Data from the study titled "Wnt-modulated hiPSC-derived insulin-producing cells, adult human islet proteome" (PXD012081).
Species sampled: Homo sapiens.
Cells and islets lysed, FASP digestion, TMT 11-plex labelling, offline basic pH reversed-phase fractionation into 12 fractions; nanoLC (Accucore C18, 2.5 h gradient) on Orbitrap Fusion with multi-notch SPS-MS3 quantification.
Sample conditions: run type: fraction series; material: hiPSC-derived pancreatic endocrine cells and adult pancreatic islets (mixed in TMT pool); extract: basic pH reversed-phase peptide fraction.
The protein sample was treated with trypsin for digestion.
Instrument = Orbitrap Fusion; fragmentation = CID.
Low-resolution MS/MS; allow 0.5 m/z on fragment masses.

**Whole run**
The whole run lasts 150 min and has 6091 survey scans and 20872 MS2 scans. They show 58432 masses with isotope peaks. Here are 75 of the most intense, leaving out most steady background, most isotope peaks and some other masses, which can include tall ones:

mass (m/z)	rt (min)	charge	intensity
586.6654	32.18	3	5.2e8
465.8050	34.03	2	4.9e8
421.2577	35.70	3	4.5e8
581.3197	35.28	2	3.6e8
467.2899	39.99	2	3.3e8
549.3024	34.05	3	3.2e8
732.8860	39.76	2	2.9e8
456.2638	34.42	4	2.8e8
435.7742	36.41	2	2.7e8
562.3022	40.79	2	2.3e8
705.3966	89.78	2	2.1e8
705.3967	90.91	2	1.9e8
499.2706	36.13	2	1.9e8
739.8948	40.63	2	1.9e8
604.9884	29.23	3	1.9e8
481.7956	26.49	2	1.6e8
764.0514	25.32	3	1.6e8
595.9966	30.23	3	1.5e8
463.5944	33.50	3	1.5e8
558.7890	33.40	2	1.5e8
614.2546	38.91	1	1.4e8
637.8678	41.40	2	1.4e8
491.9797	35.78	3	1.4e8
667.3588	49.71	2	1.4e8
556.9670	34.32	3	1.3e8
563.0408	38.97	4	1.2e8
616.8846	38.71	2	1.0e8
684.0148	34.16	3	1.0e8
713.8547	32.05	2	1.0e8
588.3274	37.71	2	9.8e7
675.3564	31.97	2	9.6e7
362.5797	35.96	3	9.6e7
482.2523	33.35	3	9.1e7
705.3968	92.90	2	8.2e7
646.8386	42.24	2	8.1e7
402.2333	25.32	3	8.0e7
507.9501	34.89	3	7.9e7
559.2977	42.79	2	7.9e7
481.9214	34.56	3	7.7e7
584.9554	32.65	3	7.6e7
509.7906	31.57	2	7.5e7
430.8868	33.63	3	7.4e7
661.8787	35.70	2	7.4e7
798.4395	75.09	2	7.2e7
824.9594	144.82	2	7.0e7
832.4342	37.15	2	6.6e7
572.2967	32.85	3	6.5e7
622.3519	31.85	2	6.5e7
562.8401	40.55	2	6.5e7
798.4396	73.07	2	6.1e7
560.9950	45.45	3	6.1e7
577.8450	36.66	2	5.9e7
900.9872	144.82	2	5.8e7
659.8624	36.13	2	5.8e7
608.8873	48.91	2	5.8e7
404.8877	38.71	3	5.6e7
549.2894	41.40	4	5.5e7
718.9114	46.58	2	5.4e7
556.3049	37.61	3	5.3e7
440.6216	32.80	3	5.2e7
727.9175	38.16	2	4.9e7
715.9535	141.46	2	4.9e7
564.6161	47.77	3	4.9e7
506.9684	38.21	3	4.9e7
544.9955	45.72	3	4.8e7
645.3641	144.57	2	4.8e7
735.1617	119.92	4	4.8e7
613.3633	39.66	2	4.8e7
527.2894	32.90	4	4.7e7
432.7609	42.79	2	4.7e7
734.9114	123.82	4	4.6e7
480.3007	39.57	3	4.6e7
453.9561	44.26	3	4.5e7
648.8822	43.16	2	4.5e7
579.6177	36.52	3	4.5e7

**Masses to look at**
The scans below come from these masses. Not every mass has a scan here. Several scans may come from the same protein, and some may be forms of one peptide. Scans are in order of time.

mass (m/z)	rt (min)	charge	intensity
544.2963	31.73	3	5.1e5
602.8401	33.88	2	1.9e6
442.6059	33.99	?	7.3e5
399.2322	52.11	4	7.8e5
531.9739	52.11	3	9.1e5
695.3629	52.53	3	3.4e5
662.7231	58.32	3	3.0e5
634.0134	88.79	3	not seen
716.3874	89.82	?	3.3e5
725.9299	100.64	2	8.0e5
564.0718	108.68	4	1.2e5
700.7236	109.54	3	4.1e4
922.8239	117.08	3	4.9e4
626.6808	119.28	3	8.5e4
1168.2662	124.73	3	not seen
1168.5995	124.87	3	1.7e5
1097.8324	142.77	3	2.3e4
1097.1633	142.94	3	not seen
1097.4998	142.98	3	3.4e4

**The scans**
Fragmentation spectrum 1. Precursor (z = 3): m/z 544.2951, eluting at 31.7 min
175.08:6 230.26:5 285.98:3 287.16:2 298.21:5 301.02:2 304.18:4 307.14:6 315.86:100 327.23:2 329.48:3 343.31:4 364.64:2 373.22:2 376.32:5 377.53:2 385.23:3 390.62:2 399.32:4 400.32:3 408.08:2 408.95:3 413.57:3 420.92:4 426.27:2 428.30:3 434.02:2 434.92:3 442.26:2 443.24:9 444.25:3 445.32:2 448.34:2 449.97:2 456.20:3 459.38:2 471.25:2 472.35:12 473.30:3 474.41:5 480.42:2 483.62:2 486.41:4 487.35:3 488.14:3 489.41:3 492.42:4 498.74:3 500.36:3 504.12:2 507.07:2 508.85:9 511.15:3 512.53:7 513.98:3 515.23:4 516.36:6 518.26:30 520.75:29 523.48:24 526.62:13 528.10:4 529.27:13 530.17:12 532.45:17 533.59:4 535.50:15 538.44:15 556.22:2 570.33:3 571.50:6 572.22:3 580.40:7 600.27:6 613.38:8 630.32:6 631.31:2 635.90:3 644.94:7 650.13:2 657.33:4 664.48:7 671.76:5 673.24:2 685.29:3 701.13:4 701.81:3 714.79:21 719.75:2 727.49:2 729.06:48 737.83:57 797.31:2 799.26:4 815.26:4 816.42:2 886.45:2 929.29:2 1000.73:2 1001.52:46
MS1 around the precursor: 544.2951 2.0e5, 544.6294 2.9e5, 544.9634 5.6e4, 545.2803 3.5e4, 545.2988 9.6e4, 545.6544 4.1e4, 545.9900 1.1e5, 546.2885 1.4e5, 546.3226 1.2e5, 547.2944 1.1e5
Sequence: [TMT6plex]-LEQGGTADGLRER
Chance of being right: 99%
Fragment assignments: 175.08: y1, 304.18: y2, 315.86: y5(2+), 343.31: b1, 443.24: y3-17, 472.35: b2, 473.30: b2 M+1, 520.75: b9-18(2+), 538.44: precursor-18(3+), 600.27: b3, 613.38: y5-17, 630.32: y5, 631.31: y5 M+1, 657.33: b4, 729.06: b12(2+), 886.45: b7, 1001.52: b8

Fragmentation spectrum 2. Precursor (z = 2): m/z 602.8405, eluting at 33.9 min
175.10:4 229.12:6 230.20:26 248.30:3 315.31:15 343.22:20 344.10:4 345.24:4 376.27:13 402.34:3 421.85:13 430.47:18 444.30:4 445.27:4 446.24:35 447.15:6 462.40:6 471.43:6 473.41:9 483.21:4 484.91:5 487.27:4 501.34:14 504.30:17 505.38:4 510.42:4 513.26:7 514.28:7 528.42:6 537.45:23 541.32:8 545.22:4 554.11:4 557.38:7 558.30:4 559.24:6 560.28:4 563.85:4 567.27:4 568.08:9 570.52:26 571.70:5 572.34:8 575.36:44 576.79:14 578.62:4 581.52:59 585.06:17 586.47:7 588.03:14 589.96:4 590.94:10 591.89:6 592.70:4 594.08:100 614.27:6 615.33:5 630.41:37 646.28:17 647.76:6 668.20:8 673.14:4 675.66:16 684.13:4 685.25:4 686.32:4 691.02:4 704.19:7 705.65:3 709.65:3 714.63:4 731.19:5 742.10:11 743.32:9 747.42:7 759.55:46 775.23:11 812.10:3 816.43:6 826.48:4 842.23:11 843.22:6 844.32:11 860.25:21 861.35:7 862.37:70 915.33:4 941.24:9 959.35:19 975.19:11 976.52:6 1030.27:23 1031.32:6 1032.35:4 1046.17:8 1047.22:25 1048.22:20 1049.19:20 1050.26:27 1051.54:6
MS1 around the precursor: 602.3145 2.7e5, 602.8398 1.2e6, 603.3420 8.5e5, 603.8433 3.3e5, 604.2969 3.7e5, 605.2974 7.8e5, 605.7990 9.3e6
Sequence: [TMT6plex]-ISAEETVAR
Chance of being right: 99%
Fragment assignments: 175.10: y1, 229.12: y2-17, 315.31: a1, 343.22: b1, 402.34: a2, 430.47: b2, 446.24: y4, 447.15: y4 M+1, 473.41: a3, 483.21: b3-18, 501.34: b3, 557.38: y5-18, 575.36: y5, 594.08: precursor-18(2+), 630.41: b4, 759.55: b5, 775.23: y7, 844.32: y8-18, 860.25: b6, 861.35: b6 M+1, 862.37: y8, 959.35: b7

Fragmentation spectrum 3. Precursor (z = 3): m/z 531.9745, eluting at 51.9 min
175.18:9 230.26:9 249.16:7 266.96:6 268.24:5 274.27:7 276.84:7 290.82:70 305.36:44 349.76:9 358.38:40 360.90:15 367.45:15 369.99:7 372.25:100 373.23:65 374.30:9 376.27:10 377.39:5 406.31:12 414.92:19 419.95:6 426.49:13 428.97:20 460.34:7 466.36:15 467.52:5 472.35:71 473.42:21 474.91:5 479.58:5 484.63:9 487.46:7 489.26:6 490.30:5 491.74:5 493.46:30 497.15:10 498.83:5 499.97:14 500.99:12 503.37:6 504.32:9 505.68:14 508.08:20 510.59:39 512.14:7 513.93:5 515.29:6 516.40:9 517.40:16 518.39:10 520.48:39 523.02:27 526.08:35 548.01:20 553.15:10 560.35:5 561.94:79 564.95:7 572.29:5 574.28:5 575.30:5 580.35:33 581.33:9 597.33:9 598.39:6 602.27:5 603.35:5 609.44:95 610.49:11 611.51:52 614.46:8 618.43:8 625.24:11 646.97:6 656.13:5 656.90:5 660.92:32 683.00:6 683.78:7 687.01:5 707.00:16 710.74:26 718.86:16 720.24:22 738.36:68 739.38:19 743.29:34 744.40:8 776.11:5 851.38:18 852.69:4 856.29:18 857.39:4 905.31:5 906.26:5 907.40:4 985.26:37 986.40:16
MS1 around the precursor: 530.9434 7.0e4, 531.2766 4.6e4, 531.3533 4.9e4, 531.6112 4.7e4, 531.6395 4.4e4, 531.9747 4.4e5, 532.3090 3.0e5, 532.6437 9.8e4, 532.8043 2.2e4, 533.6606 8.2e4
Sequence: [TMT6plex]-HVNYLEHVVVR
Chance of being right: 99%
Fragment assignments: 175.18: y1, 274.27: y2, 290.82: b3(2+), 305.36: y5(2+), 372.25: b4(2+), 373.23: y3, 374.30: y3 M+1, 426.49: y7(2+), 428.97: b5(2+), 466.36: b2, 467.52: b2 M+1, 472.35: y4, 473.42: y4 M+1, 493.46: b6(2+), 508.08: y8(2+), 526.08: precursor-18(3+), 561.94: b7(2+), 564.95: y9(2+), 580.35: b3, 581.33: b3 M+1, 609.44: y5, 610.49: y5 M+1, 611.51: b8(2+), 614.46: y10(2+), 660.92: b9(2+), 738.36: y6, 739.38: y6 M+1, 743.29: b4, 744.40: b4 M+1, 851.38: y7

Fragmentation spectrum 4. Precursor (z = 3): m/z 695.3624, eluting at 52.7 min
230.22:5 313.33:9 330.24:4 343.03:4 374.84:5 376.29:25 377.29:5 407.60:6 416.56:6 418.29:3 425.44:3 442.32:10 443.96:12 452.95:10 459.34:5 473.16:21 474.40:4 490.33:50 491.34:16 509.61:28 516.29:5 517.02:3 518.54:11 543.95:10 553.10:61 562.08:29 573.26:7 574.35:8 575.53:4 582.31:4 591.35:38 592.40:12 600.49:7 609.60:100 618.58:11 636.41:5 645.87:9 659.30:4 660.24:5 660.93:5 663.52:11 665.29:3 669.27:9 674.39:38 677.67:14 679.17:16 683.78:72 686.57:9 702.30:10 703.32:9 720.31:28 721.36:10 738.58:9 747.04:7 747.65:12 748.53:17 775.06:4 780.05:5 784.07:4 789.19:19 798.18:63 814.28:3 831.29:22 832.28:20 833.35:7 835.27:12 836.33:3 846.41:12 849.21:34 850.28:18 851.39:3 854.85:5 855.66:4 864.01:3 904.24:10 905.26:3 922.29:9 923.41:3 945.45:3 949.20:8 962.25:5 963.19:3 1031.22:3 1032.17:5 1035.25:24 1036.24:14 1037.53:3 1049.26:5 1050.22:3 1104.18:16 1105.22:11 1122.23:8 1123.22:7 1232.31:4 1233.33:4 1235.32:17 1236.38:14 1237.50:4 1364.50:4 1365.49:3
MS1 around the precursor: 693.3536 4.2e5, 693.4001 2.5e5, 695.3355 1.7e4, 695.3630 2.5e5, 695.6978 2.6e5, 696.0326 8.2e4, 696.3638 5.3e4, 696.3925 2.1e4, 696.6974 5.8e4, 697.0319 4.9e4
Sequence: [TMT6plex]-TSSGDASSLSIEETNK[TMT6plex]
Chance of being right: 99%
Fragment assignments: 376.29: y1, 377.29: y1 M+1, 473.16: y2-17, 490.33: y2, 491.34: y2 M+1, 518.54: b9(2+), 553.10: b10-18(2+), 562.08: b4 or b10(2+), 591.35: y3, 592.40: y3 M+1, 609.60: b11-18(2+), 618.58: b11(2+), 659.30: b5-18, 669.27: y10(2+), 702.30: y4-18, 720.31: y4, 721.36: y4 M+1, 747.65: b13(2+), 798.18: b14(2+), 831.29: y5-18, 835.27: b7, 836.33: b7 M+1, 849.21: y5, 850.28: y5 M+1, 854.85: b15(2+), 922.29: b8, 923.41: b8 M+1, 945.45: y6-17, 1035.25: b9, 1036.24: b9 M+1, 1364.50: b12, 1365.49: b12 M+1

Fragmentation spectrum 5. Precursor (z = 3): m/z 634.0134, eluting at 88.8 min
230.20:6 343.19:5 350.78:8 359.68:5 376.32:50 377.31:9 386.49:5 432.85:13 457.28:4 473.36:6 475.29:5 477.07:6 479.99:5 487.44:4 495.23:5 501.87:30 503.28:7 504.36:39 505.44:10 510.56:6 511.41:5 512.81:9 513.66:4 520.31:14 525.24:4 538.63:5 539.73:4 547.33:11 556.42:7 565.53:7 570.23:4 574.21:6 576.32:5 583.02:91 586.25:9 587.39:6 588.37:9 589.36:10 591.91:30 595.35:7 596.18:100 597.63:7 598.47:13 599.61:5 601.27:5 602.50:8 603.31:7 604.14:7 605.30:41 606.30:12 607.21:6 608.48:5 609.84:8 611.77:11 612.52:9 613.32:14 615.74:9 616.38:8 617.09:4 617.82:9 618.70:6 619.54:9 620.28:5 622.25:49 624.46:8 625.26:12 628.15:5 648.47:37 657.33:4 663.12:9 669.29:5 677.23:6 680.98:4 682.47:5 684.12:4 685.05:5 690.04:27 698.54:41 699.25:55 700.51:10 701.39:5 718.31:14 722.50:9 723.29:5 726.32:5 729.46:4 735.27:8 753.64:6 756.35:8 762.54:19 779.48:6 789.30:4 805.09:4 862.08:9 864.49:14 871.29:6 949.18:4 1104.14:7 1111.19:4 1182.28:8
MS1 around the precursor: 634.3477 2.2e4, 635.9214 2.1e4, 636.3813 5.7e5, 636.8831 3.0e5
Sequence: [TMT6plex]-AASYIEC[Carbamidomethyl]SALTQK[TMT6plex]
Chance of being right: 99%
Fragment assignments: 376.32: y1, 377.31: y1 M+1, 432.85: b6(2+), 504.36: y2, 505.44: y2 M+1, 512.81: b7(2+), 547.33: b8-18(2+), 583.02: b9-18(2+) or y8(2+), 588.37: y3-17, 591.91: b9(2+), 605.30: y3, 606.30: y3 M+1, 622.25: b4, 648.47: b10(2+), 690.04: b11-18(2+), 699.25: b11(2+), 700.51: y4-18, 718.31: y4, 735.27: b5, 864.49: b6

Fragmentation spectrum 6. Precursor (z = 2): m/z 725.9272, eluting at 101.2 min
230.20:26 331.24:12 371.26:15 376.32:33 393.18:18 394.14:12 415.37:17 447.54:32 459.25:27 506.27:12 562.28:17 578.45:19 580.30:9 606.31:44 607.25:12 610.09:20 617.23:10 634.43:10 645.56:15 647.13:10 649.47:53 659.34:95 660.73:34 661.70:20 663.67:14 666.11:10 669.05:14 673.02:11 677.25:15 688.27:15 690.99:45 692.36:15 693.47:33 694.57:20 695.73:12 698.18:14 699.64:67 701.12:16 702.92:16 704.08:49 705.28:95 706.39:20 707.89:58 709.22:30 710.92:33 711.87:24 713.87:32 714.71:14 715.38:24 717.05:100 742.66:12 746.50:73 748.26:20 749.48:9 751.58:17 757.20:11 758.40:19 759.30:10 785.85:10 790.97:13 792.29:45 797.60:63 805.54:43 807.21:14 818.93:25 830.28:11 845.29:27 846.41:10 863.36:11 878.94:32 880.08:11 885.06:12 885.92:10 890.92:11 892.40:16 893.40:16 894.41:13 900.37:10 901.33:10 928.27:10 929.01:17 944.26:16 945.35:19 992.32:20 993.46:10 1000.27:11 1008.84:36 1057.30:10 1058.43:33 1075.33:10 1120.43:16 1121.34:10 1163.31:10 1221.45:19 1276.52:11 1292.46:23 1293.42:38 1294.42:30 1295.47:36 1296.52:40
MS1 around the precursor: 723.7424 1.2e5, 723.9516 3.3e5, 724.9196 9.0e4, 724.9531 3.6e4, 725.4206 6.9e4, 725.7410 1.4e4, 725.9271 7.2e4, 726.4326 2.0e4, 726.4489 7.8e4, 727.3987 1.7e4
Sequence: [TMT6plex]-TQFVSPWK[TMT6plex]
Chance of being right: 99%
Fragment assignments: 331.24: b1, 376.32: y1, 459.25: b2, 562.28: y2, 578.45: a3, 606.31: b3, 607.25: b3 M+1, 659.34: y3, 688.27: b4-17, 705.28: b4, 706.39: b4 M+1, 717.05: precursor-18(2+), 746.50: y4, 792.29: b5, 845.29: y5, 846.41: y5 M+1, 1120.43: y7, 1121.34: y7 M+1

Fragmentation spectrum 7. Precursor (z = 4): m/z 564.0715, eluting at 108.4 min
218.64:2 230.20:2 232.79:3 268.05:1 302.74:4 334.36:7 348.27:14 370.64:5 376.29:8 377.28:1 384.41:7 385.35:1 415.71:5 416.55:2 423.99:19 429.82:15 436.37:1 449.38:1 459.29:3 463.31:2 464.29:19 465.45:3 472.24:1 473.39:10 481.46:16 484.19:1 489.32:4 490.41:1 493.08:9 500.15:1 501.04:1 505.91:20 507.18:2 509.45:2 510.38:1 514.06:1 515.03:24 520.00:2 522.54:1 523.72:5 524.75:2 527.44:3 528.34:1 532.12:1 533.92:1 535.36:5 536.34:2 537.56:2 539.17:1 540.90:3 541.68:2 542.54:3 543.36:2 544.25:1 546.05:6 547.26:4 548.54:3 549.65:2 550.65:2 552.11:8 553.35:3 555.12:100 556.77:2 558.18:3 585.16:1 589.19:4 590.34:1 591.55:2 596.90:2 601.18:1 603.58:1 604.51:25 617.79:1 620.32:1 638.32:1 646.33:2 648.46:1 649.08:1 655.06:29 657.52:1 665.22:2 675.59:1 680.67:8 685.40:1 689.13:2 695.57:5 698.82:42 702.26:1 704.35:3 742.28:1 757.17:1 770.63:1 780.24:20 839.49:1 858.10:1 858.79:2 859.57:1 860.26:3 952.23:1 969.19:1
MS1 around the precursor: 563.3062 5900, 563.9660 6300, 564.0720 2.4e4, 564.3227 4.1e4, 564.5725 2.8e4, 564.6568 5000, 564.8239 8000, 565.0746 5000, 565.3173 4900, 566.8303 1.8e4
Sequence: [TMT6plex]-PHAC[Carbamidomethyl]YSTVFDK[TMT6plex]LK[TMT6plex]
Chance of being right: 99%
Fragment assignments: 232.79: b2(2+), 348.27: b4(2+), 376.29: y1, 377.28: y1 M+1, 423.99: y3(2+), 429.82: b5(2+), 464.29: b2, 465.45: b2 M+1, 473.39: b6(2+), 481.46: y4(2+), 489.32: y2, 490.41: y2 M+1, 523.72: b7(2+), 535.36: b3, 536.34: b3 M+1, 555.12: y5(2+), 604.51: y6(2+), 655.06: y7(2+), 698.82: y8(2+), 704.35: b10(2+), 780.24: y9(2+), 860.26: y10(2+)

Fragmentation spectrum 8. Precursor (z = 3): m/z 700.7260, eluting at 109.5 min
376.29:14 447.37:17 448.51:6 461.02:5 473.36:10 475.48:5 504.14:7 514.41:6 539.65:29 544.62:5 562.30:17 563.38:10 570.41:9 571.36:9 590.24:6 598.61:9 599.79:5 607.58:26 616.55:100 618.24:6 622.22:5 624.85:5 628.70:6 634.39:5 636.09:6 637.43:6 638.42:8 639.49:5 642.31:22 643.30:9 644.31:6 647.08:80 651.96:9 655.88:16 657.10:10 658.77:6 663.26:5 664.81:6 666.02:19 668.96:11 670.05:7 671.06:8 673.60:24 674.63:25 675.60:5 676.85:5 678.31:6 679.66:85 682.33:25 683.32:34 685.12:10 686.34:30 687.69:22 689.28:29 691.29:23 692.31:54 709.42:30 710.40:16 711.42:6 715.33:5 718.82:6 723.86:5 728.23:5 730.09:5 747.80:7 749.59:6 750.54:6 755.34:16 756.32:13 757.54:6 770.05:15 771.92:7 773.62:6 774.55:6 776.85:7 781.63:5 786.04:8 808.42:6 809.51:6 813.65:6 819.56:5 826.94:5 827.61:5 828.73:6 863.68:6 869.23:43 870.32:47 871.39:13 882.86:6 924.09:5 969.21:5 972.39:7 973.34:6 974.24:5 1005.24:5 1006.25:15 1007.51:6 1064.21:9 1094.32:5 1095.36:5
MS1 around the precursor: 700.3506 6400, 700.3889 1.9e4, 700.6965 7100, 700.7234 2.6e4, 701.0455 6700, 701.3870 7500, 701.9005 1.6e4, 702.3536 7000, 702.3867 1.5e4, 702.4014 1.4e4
Sequence: not identified

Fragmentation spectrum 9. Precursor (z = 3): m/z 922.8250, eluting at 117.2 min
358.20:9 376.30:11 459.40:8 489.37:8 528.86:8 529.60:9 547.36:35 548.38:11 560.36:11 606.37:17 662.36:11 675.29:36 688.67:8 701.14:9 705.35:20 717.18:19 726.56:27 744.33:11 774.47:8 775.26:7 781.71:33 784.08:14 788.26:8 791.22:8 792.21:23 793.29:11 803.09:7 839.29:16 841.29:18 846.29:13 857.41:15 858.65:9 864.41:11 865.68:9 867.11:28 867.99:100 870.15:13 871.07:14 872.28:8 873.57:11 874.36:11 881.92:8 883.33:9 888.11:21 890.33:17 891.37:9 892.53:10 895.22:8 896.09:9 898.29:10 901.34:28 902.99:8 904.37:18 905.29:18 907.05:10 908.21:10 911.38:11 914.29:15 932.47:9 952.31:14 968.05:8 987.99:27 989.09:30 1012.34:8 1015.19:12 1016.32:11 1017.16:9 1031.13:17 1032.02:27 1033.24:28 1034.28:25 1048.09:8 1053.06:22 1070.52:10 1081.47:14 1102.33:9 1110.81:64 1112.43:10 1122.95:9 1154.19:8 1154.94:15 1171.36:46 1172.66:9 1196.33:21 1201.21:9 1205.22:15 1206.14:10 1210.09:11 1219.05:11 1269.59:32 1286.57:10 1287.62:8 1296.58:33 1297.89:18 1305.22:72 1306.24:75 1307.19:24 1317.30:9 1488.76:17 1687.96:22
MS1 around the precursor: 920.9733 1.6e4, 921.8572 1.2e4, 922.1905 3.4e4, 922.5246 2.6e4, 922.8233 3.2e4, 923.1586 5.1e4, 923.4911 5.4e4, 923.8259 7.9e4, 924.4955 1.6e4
Relative to scan 6, this peptide measures about 1315.61 Da heavier. Shared peaks include that scan's b3, b4, b5 and y1.
Sequence: [TMT6plex]-TQFVSPWK[TMT6plex]EGDELEDNGK[TMT6plex]
Chance of being right: 99%
Fragment assignments: 358.20: y1-18, 376.30: y1, 547.36: y3, 548.38: y3 M+1, 606.37: b3, 662.36: y4, 705.35: b4, 781.71: b9(2+), 791.22: y5, 792.21: b5, 793.29: b5 M+1, 846.29: y11(2+), 904.37: y6, 987.99: y13(2+), 1033.24: y7, 1053.06: b14(2+), 1110.81: b15(2+), 1154.94: y16(2+), 1196.33: b17(2+)

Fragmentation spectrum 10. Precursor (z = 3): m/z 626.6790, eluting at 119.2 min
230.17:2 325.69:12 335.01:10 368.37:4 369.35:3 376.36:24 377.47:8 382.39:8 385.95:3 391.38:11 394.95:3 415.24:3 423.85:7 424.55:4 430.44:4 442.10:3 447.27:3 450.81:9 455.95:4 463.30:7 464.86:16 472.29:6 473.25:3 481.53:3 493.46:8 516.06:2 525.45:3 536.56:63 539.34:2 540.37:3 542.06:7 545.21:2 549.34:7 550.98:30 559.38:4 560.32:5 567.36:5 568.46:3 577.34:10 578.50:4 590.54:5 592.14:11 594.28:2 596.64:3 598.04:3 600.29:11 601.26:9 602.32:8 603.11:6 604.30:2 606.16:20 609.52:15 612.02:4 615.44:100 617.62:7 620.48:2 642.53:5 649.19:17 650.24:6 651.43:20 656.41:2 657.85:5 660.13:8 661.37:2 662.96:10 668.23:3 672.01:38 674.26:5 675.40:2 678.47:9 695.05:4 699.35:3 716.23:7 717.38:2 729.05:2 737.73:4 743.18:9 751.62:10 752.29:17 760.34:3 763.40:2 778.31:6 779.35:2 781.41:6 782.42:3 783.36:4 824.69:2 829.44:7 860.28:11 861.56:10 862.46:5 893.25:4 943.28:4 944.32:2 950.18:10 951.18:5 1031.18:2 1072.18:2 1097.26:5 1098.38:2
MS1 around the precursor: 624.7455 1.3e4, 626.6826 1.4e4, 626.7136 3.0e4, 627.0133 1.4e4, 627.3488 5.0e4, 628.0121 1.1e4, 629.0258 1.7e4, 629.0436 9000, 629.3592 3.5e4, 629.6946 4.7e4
Sequence: [TMT6plex]-SLHTLFGDELC[Carbamidomethyl]K[TMT6plex]
Chance of being right: 99%
Fragment assignments: 335.01: b4(2+), 376.36: y1, 377.47: y1 M+1, 391.38: b5(2+), 464.86: b6(2+), 536.56: y2, 539.34: a3, 550.98: b8(2+), 567.36: b3, 606.16: y8(2+) or b9-18(2+), 615.44: b9(2+), 649.19: y3, 662.96: b10-18(2+), 672.01: b10(2+), 752.29: b11(2+), 778.31: y4, 779.35: y4 M+1

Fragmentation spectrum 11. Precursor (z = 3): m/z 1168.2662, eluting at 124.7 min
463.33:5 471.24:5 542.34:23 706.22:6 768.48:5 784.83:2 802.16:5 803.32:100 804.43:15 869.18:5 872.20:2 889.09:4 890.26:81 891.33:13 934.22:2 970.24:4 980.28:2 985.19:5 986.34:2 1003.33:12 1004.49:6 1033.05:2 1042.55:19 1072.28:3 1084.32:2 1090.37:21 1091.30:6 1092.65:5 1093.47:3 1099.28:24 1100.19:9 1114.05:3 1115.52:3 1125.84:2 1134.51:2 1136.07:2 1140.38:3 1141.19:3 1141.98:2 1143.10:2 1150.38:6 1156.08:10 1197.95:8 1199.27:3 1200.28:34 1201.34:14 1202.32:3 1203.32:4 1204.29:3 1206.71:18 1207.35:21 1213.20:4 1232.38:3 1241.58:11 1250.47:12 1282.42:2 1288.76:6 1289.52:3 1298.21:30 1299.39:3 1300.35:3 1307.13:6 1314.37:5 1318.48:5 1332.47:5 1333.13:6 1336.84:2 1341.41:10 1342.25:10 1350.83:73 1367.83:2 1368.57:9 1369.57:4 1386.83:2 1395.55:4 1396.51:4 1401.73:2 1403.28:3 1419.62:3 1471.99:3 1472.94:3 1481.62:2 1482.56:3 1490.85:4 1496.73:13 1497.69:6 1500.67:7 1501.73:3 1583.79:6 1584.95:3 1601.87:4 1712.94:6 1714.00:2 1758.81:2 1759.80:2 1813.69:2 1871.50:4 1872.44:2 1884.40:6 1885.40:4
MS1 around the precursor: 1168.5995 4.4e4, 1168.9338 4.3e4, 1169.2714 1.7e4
Sequence: [TMT6plex]-AGLAPETTETPAGASETAQATDLSLSPGGESK[TMT6plex]
Chance of being right: 99%
Fragment assignments: 471.24: b3, 542.34: b4, 706.22: y5, 803.32: y6, 804.43: y6 M+1, 869.18: b7, 890.26: y7, 891.33: y7 M+1, 970.24: b8, 1003.33: y8, 1004.49: y8 M+1, 1042.55: b20(2+), 1090.37: y9, 1091.30: y9 M+1, 1099.28: b9, 1100.19: b9 M+1, 1150.38: b22(2+), 1200.28: b10, 1201.34: b10 M+1, 1207.35: b23(2+), 1241.58: b24-18(2+), 1250.47: b24(2+), 1298.21: b25-18(2+), 1307.13: b25(2+), 1318.48: y11, 1341.41: b26-18(2+), 1350.83: b26(2+), 1368.57: b12, 1369.57: b12 M+1, 1419.62: y12, 1496.73: b14, 1497.69: b14 M+1, 1583.79: b15, 1584.95: b15 M+1, 1813.69: b17

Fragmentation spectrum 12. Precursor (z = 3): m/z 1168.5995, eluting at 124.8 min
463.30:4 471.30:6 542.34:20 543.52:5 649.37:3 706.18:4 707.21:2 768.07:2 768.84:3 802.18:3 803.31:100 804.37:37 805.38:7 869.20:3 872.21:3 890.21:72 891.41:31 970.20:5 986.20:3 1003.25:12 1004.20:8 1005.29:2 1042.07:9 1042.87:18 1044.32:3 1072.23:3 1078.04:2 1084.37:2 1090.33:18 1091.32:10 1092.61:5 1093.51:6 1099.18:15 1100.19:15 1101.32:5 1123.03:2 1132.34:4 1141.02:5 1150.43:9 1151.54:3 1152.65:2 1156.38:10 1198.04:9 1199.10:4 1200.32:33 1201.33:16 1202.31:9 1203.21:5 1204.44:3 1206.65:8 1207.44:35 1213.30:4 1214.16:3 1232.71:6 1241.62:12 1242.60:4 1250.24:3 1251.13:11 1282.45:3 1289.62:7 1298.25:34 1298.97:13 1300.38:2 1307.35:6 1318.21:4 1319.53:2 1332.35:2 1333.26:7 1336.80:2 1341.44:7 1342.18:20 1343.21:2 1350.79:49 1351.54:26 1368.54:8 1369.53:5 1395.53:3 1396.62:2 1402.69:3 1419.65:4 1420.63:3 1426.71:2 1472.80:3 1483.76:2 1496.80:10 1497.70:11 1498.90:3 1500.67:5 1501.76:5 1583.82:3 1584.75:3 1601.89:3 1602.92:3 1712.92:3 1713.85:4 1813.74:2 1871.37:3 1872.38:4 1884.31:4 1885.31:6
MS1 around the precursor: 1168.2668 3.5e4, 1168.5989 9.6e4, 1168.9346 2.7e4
Sequence: [TMT6plex]-AGLAPETTETPAGASETAQATDLSLSPGGESK[TMT6plex] at M+1
Chance of being right: 95%
Fragment assignments: 542.34: b4, 543.52: b4 M+1, 706.18: y5, 707.21: y5 M+1, 768.07: b6, 803.31: y6, 804.37: y6 M+1, 869.20: b7, 872.21: y7-18, 890.21: y7, 970.20: b8, 1003.25: y8, 1004.20: y8 M+1, 1042.87: b20(2+), 1090.33: y9, 1091.32: y9 M+1, 1099.18: b9, 1150.43: b22(2+), 1198.04: b23-18(2+), 1200.32: b10, 1201.33: b10 M+1, 1207.44: b23(2+), 1241.62: b24-18(2+), 1298.25: b25-18(2+), 1350.79: b26(2+), 1368.54: b12, 1369.53: b12 M+1, 1419.65: y12, 1420.63: y12 M+1, 1813.74: b17

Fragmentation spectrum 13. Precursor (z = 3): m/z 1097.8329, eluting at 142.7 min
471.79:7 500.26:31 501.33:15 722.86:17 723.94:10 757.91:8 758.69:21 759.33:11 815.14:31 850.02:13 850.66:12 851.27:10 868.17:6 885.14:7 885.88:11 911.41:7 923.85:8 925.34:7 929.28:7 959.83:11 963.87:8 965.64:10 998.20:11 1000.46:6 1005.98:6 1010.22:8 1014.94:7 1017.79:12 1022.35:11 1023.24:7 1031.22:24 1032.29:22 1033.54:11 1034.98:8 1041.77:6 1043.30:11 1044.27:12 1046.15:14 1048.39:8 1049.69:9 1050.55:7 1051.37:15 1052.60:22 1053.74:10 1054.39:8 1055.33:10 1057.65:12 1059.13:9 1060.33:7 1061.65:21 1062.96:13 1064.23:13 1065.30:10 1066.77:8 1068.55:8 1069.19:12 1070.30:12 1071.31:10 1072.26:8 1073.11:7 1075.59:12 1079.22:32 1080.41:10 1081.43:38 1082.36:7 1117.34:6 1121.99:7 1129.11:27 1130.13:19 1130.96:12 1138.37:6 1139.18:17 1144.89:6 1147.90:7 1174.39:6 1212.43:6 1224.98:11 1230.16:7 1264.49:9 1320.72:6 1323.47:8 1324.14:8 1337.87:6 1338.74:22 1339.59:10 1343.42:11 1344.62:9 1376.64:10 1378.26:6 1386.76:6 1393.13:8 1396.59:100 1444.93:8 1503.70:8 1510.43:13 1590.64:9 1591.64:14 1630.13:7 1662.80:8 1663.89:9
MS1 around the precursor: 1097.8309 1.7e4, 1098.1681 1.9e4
Sequence: none found

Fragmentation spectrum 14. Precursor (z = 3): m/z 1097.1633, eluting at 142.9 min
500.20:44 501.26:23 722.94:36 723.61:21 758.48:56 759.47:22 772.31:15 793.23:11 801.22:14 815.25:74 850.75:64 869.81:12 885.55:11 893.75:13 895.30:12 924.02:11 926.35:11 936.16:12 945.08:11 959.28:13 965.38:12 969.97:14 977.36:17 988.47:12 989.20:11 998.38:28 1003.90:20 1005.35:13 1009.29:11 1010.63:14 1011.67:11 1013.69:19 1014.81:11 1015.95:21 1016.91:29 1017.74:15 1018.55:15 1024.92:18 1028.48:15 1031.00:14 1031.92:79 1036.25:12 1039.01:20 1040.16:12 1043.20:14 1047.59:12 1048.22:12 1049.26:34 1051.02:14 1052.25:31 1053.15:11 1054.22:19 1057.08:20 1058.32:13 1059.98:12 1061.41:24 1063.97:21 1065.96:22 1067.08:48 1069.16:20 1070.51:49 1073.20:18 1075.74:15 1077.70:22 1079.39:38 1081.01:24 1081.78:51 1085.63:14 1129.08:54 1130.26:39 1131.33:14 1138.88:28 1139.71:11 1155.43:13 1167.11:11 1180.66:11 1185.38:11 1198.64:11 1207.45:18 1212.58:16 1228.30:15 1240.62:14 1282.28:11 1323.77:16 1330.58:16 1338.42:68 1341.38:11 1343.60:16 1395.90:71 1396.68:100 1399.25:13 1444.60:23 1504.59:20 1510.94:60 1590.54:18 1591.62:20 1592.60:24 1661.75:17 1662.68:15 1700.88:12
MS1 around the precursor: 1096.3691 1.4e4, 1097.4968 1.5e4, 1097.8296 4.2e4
Sequence: [TMT6plex]-THPDLMQNYDALASC[Carbamidomethyl]DVN[Deamidated]GNDLDPMPR
Chance of being right: 75%
Other candidates: [TMT6plex]-THPDLMQNYDALASC[Carbamidomethyl]DVNGN[Deamidated]DLDPMPR - 10%
These differ only in where the modification sits.
Fragment assignments for the first candidate: 500.20: y4, 722.94: b10(2+), 758.48: b11(2+), 793.23: b5, 815.25: b12(2+), 850.75: b13(2+), 893.75: b14(2+), 1031.92: b16(2+), 1052.25: b7, 1053.15: b7 M+1, 1081.01: b17(2+), 1129.08: y10, 1130.26: y10 M+1, 1167.11: b19(2+), 1228.30: y11, 1338.42: b22(2+), 1395.90: b23(2+), 1444.60: b10 or b24(2+), 1590.54: y14, 1591.62: y14 M+1

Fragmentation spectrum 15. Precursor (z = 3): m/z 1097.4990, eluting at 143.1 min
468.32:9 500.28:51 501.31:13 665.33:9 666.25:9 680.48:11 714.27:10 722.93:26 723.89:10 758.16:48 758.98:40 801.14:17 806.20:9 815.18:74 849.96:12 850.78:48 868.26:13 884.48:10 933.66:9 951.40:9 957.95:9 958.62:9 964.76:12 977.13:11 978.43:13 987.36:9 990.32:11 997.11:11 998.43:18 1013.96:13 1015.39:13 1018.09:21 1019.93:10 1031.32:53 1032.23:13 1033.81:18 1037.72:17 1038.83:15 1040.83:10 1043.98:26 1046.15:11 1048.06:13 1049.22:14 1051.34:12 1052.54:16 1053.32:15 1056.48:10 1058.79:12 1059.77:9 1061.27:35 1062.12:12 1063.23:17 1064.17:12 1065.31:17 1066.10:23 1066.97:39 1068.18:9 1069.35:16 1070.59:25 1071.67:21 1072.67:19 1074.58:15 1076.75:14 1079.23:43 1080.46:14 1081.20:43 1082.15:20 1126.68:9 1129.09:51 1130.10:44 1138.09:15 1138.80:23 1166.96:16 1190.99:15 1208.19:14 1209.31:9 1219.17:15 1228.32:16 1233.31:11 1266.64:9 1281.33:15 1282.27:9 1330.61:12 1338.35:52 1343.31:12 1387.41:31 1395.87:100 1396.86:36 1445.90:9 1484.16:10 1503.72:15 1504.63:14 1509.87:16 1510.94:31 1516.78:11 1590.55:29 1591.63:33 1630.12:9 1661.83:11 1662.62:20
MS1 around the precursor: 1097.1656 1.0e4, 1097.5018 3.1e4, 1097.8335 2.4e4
Sequence: [TMT6plex]-THPDLMQNYDALASC[Carbamidomethyl]DVNGN[Deamidated]DLDPMPR at M+1
Chance of being right: 80%
Other candidates: [TMT6plex]-THPDLMQNYDALASC[Carbamidomethyl]DVN[Deamidated]GNDLDPMPR at M+1 - 10%
Fragment assignments for the first candidate: 468.32: b2, 500.28: y4, 501.31: y4 M+1, 665.33: b9(2+), 722.93: b10(2+), 758.16: b11(2+), 815.18: b12(2+), 850.78: b13(2+), 1015.39: y9, 1031.32: b16(2+), 1052.54: b7, 1081.20: b17(2+), 1129.09: b18-18(2+) or y10, 1138.09: b18(2+), 1228.32: y11, 1338.35: b22(2+), 1343.31: y12, 1395.87: b23(2+), 1503.72: y13, 1504.63: y13 M+1, 1509.87: b25(2+), 1590.55: y14, 1591.63: y14 M+1

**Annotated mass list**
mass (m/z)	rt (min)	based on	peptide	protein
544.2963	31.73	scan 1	[TMT6plex]-LEQGGTADGLRER	SART1
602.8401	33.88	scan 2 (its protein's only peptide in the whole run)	[TMT6plex]-ISAEETVAR	PRR36 (rests on one peptide)
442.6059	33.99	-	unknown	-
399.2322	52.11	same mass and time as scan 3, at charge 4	[TMT6plex]-HVNYLEHVVVR	PCSK5
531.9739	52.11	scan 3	[TMT6plex]-HVNYLEHVVVR	PCSK5
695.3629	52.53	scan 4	[TMT6plex]-TSSGDASSLSIEETNK[TMT6plex]	SART1
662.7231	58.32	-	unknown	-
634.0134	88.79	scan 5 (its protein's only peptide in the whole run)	[TMT6plex]-AASYIEC[Carbamidomethyl]SALTQK[TMT6plex]	RHOU (rests on one peptide)
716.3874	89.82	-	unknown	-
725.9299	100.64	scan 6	[TMT6plex]-TQFVSPWK[TMT6plex]	AP3B1
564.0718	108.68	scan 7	[TMT6plex]-PHAC[Carbamidomethyl]YSTVFDK[TMT6plex]LK[TMT6plex]	ALB of Bos taurus, a contaminant
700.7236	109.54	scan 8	unknown	-
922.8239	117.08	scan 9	[TMT6plex]-TQFVSPWK[TMT6plex]EGDELEDNGK[TMT6plex]	AP3B1
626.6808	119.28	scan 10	[TMT6plex]-SLHTLFGDELC[Carbamidomethyl]K[TMT6plex]	ALB of Bos taurus, a contaminant
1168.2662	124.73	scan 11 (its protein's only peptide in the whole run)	[TMT6plex]-AGLAPETTETPAGASETAQATDLSLSPGGESK[TMT6plex]	PRRT2 (rests on one peptide)
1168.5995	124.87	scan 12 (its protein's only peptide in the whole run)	[TMT6plex]-AGLAPETTETPAGASETAQATDLSLSPGGESK[TMT6plex] at M+1	PRRT2 (rests on one peptide)
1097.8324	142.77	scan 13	unknown	-
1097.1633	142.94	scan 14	[TMT6plex]-THPDLMQNYDALASC[Carbamidomethyl]DVN[Deamidated]GNDLDPMPR (site uncertain)	PCSK5
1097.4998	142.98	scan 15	[TMT6plex]-THPDLMQNYDALASC[Carbamidomethyl]DVNGN[Deamidated]DLDPMPR at M+1 (uncertain)	PCSK5

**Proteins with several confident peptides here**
- Scans 1 and 4: 2 peptides of U4/U6.U5 tri-snRNP-associated protein 1 (SART1, O43290). These scans cover residues 110-125 and 351-363 of its 800 residues.
- Scans 3, 14 and 15: 2 peptides of Proprotein convertase subtilisin/kexin type 5 (PCSK5, Q92824). These scans cover residues 177-203 and 501-511 of its 1860 residues.
- Scans 6 and 9: 2 peptides of AP-3 complex subunit beta-1 (AP3B1, O00203). These scans cover residues 254-271 of its 1094 residues.
- Scans 7 and 10: 2 peptides of Albumin (ALB, P02769, Bos taurus), a common contaminant. These scans cover residues 89-100 and 389-401 of its 607 residues.